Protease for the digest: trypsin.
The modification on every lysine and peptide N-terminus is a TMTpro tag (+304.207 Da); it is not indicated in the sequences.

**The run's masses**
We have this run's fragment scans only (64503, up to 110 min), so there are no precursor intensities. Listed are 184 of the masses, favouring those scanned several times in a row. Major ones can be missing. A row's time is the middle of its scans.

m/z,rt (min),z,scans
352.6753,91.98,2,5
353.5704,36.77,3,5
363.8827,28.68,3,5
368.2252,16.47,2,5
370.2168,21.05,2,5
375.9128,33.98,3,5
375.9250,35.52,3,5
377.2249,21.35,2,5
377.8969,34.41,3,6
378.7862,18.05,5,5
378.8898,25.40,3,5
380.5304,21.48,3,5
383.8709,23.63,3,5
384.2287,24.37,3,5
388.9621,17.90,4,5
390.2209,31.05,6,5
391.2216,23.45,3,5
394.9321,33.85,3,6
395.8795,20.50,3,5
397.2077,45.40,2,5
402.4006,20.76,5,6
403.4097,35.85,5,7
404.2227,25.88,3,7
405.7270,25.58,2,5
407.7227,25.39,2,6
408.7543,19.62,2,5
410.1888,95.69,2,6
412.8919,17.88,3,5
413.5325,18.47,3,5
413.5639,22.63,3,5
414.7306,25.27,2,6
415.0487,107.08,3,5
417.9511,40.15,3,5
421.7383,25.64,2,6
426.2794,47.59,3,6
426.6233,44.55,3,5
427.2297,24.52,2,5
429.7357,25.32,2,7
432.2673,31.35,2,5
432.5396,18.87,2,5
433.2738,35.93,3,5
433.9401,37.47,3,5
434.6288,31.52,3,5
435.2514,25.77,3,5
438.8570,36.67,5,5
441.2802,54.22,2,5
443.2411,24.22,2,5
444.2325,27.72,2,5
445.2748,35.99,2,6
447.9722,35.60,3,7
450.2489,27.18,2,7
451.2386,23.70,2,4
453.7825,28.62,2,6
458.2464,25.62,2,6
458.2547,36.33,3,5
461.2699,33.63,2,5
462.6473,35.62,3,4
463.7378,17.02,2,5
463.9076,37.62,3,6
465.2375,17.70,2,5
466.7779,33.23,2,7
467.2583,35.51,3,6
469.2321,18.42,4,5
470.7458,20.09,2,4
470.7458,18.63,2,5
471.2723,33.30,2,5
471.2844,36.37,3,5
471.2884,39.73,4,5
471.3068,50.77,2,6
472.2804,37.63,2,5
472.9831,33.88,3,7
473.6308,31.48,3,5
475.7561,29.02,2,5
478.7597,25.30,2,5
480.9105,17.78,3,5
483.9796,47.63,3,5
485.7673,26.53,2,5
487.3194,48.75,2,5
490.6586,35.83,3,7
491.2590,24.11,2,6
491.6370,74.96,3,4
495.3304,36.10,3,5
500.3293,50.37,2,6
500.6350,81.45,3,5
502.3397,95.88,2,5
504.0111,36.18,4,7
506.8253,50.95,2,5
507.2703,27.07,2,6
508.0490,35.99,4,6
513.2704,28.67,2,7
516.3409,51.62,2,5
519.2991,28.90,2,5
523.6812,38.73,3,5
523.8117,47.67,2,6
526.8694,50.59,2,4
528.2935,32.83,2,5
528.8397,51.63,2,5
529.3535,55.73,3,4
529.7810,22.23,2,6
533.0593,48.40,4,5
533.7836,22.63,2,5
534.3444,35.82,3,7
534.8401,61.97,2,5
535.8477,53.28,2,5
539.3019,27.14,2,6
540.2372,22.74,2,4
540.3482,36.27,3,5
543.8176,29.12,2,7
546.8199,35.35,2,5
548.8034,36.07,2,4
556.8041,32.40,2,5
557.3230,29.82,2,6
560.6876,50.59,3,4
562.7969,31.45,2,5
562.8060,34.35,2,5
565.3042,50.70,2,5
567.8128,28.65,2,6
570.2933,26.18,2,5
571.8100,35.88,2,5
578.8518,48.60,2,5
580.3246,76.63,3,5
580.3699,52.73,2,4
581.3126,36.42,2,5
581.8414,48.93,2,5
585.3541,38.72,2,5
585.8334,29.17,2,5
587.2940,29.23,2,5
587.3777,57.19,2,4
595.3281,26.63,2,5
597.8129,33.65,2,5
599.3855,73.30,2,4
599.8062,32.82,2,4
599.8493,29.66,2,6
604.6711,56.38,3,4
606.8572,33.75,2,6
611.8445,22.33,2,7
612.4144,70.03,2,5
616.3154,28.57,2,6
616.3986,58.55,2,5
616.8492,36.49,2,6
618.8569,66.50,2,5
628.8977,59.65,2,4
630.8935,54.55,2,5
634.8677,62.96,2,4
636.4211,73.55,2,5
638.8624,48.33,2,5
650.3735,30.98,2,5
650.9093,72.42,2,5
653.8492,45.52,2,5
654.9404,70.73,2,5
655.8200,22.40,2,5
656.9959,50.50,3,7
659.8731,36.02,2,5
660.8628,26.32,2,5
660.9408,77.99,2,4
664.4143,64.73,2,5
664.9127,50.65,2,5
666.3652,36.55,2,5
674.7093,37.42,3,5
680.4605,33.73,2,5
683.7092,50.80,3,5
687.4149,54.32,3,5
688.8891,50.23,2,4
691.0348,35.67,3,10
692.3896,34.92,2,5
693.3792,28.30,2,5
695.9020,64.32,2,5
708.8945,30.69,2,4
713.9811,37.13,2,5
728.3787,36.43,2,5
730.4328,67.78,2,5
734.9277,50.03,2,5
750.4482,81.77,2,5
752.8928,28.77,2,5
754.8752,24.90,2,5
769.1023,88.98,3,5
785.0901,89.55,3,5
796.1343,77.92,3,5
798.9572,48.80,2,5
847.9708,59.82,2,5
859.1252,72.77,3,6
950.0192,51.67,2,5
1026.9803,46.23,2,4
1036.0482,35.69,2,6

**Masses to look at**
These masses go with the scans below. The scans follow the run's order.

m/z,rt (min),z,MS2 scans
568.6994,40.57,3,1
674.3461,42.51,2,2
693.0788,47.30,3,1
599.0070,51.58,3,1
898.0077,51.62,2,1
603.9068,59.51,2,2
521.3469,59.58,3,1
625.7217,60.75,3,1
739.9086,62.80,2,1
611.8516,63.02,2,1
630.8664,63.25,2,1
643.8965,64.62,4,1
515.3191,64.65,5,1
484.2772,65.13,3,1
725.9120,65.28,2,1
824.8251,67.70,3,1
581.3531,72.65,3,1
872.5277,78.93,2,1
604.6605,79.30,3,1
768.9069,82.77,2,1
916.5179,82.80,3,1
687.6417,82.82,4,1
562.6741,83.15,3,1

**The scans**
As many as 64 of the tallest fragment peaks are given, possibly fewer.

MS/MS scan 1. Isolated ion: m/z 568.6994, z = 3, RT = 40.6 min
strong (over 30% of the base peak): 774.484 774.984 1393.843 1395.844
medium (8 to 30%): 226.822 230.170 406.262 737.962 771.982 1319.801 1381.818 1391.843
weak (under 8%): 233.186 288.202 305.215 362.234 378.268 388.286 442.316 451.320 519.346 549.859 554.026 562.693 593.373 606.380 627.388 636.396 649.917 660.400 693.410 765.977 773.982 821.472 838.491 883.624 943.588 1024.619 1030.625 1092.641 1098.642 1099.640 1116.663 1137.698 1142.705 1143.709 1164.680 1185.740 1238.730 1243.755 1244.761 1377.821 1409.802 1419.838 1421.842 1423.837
Interpreted peaks: tag ion 305.215, a1 378.268, b1 406.262, y2 2+ 442.316, y1 451.320, b2 519.346, y4 2+ 549.859, p-H2O 3+ 562.693, y5 2+ 593.373, b3 606.380, b6 2+ 627.388, y6 2+ 649.917, b4 693.410, b5 821.472, y2 883.624, y5 1185.740
Candidates: {"TISSQKK": 0.90}

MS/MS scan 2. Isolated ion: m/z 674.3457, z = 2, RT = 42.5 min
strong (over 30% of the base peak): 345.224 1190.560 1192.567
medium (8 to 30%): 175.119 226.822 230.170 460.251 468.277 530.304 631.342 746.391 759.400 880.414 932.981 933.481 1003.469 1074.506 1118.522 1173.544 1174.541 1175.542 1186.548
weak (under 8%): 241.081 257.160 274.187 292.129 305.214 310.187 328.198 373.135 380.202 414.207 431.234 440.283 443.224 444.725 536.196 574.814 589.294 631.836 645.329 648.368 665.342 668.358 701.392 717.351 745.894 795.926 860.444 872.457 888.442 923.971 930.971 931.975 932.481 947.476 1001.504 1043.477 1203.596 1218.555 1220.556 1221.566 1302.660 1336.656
Interpreted peaks: y1 175.119, y2-NH3 257.160, y2 274.187, tag ion 305.214, y3-NH3 328.198, y3 345.224, internal QED 373.135, a1 440.283, y4-NH3 443.224, y4 460.251, b1 468.277, internal YQED 536.196, y5 589.294, b2 631.342, p-H2O 2+ 665.342, y6 717.351, b3 759.400, a4 860.444, y7 880.414, b4 888.442, b5 1003.469, b6 1074.506
Candidates: {"YYQEDAVR": 0.99}
Another precursor seems to contribute: RQEVTTEGGLDVAGQR [z=3] - y4 431.234, y5 530.304, y6 645.329, y9 872.457, y10 1001.504, y12 1203.596, y13 1302.660

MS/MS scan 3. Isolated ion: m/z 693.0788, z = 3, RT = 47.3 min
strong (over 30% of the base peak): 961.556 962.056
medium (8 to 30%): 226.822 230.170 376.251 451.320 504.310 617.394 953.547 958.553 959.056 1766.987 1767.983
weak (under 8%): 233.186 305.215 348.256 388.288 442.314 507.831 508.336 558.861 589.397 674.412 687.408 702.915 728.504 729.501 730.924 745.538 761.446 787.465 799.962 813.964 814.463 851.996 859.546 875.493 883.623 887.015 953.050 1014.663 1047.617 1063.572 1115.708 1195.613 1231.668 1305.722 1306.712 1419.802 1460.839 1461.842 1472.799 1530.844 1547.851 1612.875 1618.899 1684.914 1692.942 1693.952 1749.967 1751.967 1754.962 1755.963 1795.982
Interpreted peaks: tag ion 305.215, a1 348.256, b1 376.251, y2 2+ 442.314, y1 451.320, b2 504.310, y3 2+ 507.831, y3 2+ isotope 508.336, a3 589.397, b3 617.394, b4 674.412, p-NH3 3+ 687.408, y8 2+ 730.924, b5 761.446, y9 2+ 787.465, b10 2+ 813.964, b10 2+ isotope 814.463, b6 875.493, y2 883.623, y3 1014.663, b8 1063.572, y4 1115.708, y8 1460.839, y8 isotope 1461.842
Candidates: {"AQLGSNSTMKK": 0.99}

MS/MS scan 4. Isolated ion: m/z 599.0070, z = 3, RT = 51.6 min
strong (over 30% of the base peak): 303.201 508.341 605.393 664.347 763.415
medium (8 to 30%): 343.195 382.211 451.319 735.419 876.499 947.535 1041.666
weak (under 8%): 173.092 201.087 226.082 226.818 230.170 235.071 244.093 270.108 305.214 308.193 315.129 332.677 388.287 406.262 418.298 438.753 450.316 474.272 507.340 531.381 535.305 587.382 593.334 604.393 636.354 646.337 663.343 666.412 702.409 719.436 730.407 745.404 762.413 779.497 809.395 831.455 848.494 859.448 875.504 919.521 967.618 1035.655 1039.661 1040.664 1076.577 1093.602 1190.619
Interpreted peaks: internal AE-CO 173.092, internal AE 201.087, internal EN-H2O 226.082, internal EN 244.093, y3 2+ 303.201, tag ion 305.214, internal AEN 315.129, b1 406.262, y1 451.319, y2 508.341, b2 535.305, y3-H2O 587.382, p-NH3 3+ 593.334, y3 605.393, a3 636.354, b3-H2O 646.337, b3 664.347, y4-NH3 702.409, y4 719.436, a4 735.419, b4-H2O 745.404, b4 763.415, y5-NH3 831.455, b5 876.499, y6 919.521, b6 947.535, b7 1076.577, b8 1190.619
Candidates: {"TEEVIAENPGK": 0.99}

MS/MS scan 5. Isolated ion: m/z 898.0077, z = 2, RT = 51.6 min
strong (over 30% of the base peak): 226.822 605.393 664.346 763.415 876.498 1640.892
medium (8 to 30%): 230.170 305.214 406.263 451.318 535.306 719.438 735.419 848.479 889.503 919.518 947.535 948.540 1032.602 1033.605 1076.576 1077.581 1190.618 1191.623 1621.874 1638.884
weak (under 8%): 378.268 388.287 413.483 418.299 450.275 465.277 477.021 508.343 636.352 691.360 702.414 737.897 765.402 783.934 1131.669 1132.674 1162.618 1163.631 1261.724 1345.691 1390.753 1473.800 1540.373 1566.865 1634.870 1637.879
The same neutral mass as scan 4, in a different charge state and at about the same time. Shared peaks include scan 4's b6, b7, b8, y1, y2, y3, y4 and y6.
Interpreted peaks: tag ion 305.214, a1 378.268, b1 406.263, y1 451.318, y2 508.343, b2 535.306, y3 605.393, a3 636.352, b3 664.346, y4-NH3 702.414, y4 719.438, a4 735.419, b4 763.415, y5 848.479, b5 876.498, p-NH3 2+ 889.503, y6 919.518, b6 947.535, b6 isotope 948.540, y7 1032.602, y7 isotope 1033.605, b7 1076.576, b7 isotope 1077.581, y8 1131.669, b8 1190.618
Candidates: {"TEEVIAENPGK": 0.99}

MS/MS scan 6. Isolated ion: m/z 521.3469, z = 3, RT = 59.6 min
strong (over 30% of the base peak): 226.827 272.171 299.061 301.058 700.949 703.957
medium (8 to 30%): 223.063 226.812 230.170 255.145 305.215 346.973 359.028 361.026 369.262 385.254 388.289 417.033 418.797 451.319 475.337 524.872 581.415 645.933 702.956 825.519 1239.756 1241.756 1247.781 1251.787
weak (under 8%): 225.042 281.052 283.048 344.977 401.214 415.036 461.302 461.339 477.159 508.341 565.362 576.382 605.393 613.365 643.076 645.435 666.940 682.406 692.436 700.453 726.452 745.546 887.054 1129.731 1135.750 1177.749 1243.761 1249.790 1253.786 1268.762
Interpreted peaks: y2-NH3 255.145, y2 272.171, tag ion 305.215, b1 2+ 369.262, y3 401.214, b2 2+ 418.797, b3 2+ 475.337, b4 2+ 524.872, b5 2+ 581.415, y5 613.365, b6 2+ 645.933, y6 726.452, y7 825.519
Candidates: {"KVIVLEPR": 0.75, "KVLVLEPR": 0.25}
I/L variants: identical fragment masses.

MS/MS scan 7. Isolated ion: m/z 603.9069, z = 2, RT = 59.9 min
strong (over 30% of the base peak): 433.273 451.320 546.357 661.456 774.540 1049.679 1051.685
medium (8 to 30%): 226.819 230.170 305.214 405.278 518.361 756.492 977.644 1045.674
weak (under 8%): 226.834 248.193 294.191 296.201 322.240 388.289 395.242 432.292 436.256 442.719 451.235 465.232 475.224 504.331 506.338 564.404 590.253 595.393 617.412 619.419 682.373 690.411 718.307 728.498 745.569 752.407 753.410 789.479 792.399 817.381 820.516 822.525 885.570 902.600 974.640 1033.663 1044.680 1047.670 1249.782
Interpreted peaks: nothing assigned
Candidates: unassigned

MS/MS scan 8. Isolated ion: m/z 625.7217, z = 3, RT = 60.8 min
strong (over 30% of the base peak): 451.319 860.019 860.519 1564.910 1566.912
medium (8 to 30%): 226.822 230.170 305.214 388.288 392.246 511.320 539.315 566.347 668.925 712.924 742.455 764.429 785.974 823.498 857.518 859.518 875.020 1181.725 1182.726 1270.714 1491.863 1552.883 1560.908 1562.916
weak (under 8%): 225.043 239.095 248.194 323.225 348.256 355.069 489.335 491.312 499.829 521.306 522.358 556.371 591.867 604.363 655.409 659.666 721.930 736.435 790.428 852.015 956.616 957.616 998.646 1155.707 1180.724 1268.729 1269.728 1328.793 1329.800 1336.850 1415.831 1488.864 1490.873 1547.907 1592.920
Interpreted peaks: tag ion 305.214, b1 392.246, y1 451.319, y3-NH3 2+ 491.312, y3 2+ 499.829, a2 511.320, b2-H2O 521.306, b2 539.315, y4 2+ 556.371, y2 566.347, b6 2+ 655.409, y6 2+ 668.925, b7 2+ 712.924, a4 736.435, y7 2+ 742.455, b4 764.429, y3 998.646, y6 1336.850
Candidates: {"SFPQLKDK": 0.99}

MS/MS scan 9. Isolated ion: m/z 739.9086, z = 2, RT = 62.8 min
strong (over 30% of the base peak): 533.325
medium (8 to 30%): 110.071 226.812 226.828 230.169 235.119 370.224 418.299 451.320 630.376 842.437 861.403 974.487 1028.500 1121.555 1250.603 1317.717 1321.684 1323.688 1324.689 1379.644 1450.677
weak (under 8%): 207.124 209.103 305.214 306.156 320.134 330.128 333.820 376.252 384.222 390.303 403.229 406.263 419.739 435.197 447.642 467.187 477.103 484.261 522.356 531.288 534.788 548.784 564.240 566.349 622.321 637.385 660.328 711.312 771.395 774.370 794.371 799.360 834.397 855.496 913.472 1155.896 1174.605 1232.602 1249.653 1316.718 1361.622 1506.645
Interpreted peaks: tag ion 305.214, b1 406.263, y5-NH3 2+ 419.739, y1 451.320, y2 566.349, y3 637.385, b3 771.395, b4 842.437, y5 855.496, b5 913.472, b6 1028.500
Candidates: {"TW[Dioxidation]FAADK": 0.40, "another sequence or form": 0.60}

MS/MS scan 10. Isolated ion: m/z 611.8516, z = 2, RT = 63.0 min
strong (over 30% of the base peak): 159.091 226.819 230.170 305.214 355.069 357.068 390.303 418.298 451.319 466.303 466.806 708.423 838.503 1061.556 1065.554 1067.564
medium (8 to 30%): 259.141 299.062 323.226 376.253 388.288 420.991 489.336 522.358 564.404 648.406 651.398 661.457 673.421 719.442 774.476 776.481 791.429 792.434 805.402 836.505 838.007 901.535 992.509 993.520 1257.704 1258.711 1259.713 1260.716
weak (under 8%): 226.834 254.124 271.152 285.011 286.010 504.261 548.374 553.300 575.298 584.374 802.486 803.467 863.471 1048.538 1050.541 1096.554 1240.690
Interpreted peaks: y2-NH3 259.141, tag ion 305.214, a1 390.303, b1 418.298, y4 504.261, y5 575.298, b3 648.406, b4 719.442, y7 805.402
Candidates: {"IVMAPMTR": 0.90}

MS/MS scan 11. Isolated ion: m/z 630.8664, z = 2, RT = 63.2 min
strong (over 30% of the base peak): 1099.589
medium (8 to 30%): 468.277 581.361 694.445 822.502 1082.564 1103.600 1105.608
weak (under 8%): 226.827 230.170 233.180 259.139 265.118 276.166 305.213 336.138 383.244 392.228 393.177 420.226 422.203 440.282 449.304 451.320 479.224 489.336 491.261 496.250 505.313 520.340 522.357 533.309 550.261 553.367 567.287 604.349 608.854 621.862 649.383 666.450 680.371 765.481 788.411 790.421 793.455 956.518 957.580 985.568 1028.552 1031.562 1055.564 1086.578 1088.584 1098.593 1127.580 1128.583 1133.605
Interpreted peaks: y2-NH3 259.139, y2 276.166, tag ion 305.213, internal AGYT 393.177, y3-NH3 422.203, a1 440.282, b1 468.277, y4-NH3 479.224, y4 496.250, y5-NH3 550.261, a2 553.367, y5 567.287, b2 581.361, p-H2O 2+ 621.862, a3 666.450, y6 680.371, b3 694.445, b4 765.481, y7 793.455, b5 822.502, b6 985.568
Candidates: {"YLIAGYTR": 0.99}

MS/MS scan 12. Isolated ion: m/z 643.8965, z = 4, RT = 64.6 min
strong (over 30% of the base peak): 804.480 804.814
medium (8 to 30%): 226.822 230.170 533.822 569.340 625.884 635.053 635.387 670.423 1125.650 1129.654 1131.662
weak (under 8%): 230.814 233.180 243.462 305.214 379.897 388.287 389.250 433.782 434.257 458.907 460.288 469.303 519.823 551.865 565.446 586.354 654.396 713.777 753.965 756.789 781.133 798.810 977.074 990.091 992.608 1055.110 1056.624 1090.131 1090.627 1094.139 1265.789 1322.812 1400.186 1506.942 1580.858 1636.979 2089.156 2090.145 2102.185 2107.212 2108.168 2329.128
Interpreted peaks: tag ion 305.214, y3 389.250, b2 2+ 433.782, b1 434.257, y4 460.288, b3 2+ 469.303, b4 2+ 533.822, y7 2+ 551.865, b5 2+ 569.340, b6 2+ 625.884, b9 3+ 635.053, b9 3+ isotope 635.387, b7 2+ 654.396, y6 670.423, y14 3+ 713.777, y11 2+ 753.965, y8 1265.789, y9 1322.812, y11 1506.942
Candidates: {"EKAEALGYKPLATIR": 0.99}

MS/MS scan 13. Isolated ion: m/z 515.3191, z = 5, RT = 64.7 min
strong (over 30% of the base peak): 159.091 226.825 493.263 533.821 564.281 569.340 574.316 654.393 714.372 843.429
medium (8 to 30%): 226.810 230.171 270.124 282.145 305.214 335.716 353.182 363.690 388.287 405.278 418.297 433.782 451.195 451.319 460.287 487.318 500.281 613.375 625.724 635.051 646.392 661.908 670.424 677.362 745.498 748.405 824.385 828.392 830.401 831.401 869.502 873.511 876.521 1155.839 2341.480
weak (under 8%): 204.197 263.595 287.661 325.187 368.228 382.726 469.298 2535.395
The same neutral mass as scan 12, at another charge and at about the same time. The peaks in common include scan 12's b2 2+, b3 2+, b4 2+, b5 2+, b7 2+, b9 3+, y4 and y6.
Interpreted peaks: tag ion 305.214, y6 2+ 335.716, b2 2+ 433.782, y4 460.287, b3 2+ 469.298, b4 2+ 533.821, b5 2+ 569.340, b9 3+ 635.051, b7 2+ 654.393, y9 2+ 661.908, y6 670.424
Candidates: {"EKAEALGYKPLATIR": 0.99}

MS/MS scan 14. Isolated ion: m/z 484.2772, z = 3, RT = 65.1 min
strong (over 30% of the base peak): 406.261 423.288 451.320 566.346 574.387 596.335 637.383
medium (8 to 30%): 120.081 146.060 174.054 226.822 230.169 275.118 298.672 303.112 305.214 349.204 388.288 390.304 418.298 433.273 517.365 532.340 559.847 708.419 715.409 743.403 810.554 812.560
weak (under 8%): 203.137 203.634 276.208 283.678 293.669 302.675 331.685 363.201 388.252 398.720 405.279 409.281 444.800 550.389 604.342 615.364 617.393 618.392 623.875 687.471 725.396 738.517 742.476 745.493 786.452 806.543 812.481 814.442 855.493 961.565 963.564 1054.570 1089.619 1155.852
Interpreted peaks: imm. F 120.081, y2 2+ 283.678, tag ion 305.214, b1 406.261, y1 451.320, y2 566.346, b2 596.335, y3 637.383, y4 708.419, a3 715.409, b3-H2O 725.396, b3 743.403, b4 814.442, y5 855.493
Candidates: {"TW[Trp->Kynurenin]FAADK": 0.90}

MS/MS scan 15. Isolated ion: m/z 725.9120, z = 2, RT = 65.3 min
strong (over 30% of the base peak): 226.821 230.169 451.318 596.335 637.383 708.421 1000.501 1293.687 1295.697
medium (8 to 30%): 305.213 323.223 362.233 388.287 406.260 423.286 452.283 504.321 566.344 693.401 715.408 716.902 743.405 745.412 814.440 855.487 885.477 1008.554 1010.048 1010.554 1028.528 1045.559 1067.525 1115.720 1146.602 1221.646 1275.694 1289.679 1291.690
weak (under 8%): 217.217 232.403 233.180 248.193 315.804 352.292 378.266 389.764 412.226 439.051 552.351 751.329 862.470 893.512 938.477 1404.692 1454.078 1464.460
The same neutral mass as scan 14, at another charge and at about the same time. Recurring here: scan 14's b2, b3, b4, y1, y2, y3, y4 and y5.
Interpreted peaks: tag ion 305.213, a1 378.266, b1 406.260, y1 451.318, y2 566.344, b2 596.335, y3 637.383, y4 708.421, a3 715.408, p-H2O 2+ 716.902, b3 743.405, b4 814.440, y5 855.487, b5 885.477, b6 1000.501, y6-NH3 1028.528, y6 1045.559
Candidates: {"TW[Trp->Kynurenin]FAADK": 0.90}

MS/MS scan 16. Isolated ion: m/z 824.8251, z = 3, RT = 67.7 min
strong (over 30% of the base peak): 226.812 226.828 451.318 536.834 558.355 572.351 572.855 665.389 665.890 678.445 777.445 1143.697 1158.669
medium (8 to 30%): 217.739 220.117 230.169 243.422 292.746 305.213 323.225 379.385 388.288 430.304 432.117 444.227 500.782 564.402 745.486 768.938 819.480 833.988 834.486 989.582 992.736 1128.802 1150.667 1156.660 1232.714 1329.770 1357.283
Interpreted peaks: tag ion 305.213, y1 451.318, b4 2+ 536.834, y2 564.402, b5 2+ 572.351, b5 2+ isotope 572.855, y9 2+ 665.389, y9 2+ isotope 665.890, y3 678.445, b9 2+ 777.445, b10 2+ 833.988, b10 2+ isotope 834.486, b5 1143.697, y8 1232.714, y9 1329.770
Candidates: {"SKTFAPPSEIQNLK": 0.99}

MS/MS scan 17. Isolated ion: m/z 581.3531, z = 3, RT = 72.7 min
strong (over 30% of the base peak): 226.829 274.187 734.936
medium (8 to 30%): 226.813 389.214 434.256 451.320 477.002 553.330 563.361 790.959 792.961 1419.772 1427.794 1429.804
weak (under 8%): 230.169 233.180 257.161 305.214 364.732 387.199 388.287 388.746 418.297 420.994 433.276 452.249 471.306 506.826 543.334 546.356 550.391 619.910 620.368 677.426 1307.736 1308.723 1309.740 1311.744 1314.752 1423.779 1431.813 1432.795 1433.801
Interpreted peaks: y2-NH3 257.161, y2 274.187, tag ion 305.214, y3 389.214, b3 2+ 471.306, b4 2+ 506.826, b5 2+ 563.361, b6 2+ 619.910, b7 2+ 677.426, b8 2+ 734.936
Candidates: {"GKFALLDDVR": 0.85, "another sequence or form": 0.15}

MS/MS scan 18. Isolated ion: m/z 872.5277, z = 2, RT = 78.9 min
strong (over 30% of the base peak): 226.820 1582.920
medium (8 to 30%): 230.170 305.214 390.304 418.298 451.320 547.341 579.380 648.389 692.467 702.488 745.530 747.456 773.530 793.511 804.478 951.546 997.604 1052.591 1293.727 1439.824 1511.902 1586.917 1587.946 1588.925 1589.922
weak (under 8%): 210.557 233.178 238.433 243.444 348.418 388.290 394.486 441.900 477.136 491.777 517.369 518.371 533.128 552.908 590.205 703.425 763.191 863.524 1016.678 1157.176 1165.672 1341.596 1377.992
Interpreted peaks: tag ion 305.214, a1 390.304, b1 418.298, y1 451.320, b2 547.341, y2 579.380, b3 648.389, y3 692.467, b4 747.456, y4 793.511, b5 804.478, p-H2O 2+ 863.524, b6 951.546, y6 997.604, b7 1052.591, b8 1165.672, b9 1293.727
Candidates: {"LETVGFTLQK": 0.99}

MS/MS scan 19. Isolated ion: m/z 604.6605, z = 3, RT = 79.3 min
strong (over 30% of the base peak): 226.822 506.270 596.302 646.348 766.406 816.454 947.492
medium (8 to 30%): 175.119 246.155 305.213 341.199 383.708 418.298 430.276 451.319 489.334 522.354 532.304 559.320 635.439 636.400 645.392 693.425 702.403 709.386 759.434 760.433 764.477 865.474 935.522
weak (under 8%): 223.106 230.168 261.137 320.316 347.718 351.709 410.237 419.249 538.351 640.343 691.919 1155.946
Interpreted peaks: y1 175.119, y2 246.155, tag ion 305.213, y4 430.276, b3-CH4SO 532.304, y5 559.320, b3 596.302, b4-CH4SO 645.392, y6 646.348, b4 709.386, y7 759.434, b5 766.406, y8 816.454, b6 865.474, y9 947.492
Candidates: {"SM[Oxidation]GLGVMGISEALAR": 0.99}
Another precursor seems to contribute: LAFGQNIELAK [z=3] - y1 451.319, b2 489.334, y2 522.354, y3 635.439, b3 636.400, b4 693.425, y4 764.477, b6 935.522

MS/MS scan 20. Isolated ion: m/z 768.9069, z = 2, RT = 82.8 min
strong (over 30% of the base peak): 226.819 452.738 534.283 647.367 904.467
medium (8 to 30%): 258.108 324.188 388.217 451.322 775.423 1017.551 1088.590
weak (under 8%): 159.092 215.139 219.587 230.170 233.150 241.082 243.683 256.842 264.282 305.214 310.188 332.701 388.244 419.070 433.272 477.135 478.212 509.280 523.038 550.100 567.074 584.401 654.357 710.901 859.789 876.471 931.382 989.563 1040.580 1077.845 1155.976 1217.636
Interpreted peaks: y2-H2O 215.139, y2 233.150, internal QE 258.108, tag ion 305.214, b2 534.283, b3 647.367, b4 775.423, a5 876.471, b5 904.467, a6 989.563, b6 1017.551, b7 1088.590, b8 1217.636
Candidates: {"NDLQEIAESTL": 0.99}

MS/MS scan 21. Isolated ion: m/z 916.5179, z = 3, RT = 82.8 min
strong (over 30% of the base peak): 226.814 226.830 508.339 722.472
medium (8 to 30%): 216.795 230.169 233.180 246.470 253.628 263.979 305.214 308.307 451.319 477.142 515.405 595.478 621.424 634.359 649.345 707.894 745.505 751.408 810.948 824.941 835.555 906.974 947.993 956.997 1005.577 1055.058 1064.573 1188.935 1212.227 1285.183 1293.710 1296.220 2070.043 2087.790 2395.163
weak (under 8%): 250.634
Interpreted peaks: tag ion 305.214, y1 451.319, y2 508.339, y3 621.424, b6 2+ 634.359, b3 649.345, b7 2+ 707.894, y4 722.472, b8 2+ 751.408, b9 2+ 824.941, y5 835.555, b11-H2O 2+ 947.993, b11 2+ 956.997, b13-H2O 2+ 1055.058
Candidates: {"TQDKGEFSFYTLTIGK": 0.99}

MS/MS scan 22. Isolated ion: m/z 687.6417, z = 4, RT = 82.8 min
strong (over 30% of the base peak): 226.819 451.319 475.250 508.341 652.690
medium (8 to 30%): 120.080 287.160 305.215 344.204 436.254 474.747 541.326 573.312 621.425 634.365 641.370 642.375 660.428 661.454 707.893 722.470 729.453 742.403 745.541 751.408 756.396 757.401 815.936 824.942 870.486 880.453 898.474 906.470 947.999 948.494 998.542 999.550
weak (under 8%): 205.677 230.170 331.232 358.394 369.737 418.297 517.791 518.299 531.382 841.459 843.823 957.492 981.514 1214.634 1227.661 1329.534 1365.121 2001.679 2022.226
Same neutral mass as scan 21, at another charge and at about the same time. The peaks in common include that scan's b6 2+, b7 2+, b8 2+, b9 2+, y1, y2, y3 and y4.
Interpreted peaks: imm. F 120.080, tag ion 305.215, y1 451.319, y2 508.341, b4 2+ 541.326, y3 621.425, b6 2+ 634.365, b7 2+ 707.893, y4 722.470, b8-H2O 2+ 742.403, b8 2+ 751.408, b9-H2O 2+ 815.936, b9 2+ 824.942, b10 2+ 906.470, b11-H2O 2+ 947.999, b11-NH3 2+ 948.494
Candidates: {"TQDKGEFSFYTLTIGK": 0.99}

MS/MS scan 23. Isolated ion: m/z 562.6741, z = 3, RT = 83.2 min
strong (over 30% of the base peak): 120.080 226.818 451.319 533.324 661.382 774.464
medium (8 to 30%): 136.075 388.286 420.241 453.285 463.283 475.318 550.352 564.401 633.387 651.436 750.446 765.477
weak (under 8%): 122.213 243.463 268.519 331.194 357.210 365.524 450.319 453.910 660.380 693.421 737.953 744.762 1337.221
Interpreted peaks: imm. F 120.080, b1 420.241, y1 451.319, b2 533.324, y2 564.401, a3 633.387, y3 651.436, b3 661.382, y4 765.477, b4 774.464
Candidates: {"DLQIFNSLK": 0.99}

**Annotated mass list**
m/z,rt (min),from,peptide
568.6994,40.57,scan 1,TISSQKK
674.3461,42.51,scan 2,YYQEDAVR
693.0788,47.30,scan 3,AQLGSNSTMKK
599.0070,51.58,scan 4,TEEVIAENPGK
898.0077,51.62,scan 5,TEEVIAENPGK
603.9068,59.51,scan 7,unlabelled
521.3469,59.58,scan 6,KVIVLEPR (I or L uncertain)
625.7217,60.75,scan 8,SFPQLKDK
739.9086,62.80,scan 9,TW[Dioxidation]FAADK (only a guess)
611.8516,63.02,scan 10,IVMAPMTR
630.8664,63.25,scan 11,YLIAGYTR
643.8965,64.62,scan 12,EKAEALGYKPLATIR
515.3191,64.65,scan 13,EKAEALGYKPLATIR
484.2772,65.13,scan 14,TW[Trp->Kynurenin]FAADK
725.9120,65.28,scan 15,TW[Trp->Kynurenin]FAADK
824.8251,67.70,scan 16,SKTFAPPSEIQNLK
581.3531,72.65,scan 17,GKFALLDDVR
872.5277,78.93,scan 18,LETVGFTLQK
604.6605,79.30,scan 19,SM[Oxidation]GLGVMGISEALAR
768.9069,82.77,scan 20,NDLQEIAESTL
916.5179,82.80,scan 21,TQDKGEFSFYTLTIGK
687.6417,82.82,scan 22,TQDKGEFSFYTLTIGK
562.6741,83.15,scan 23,DLQIFNSLK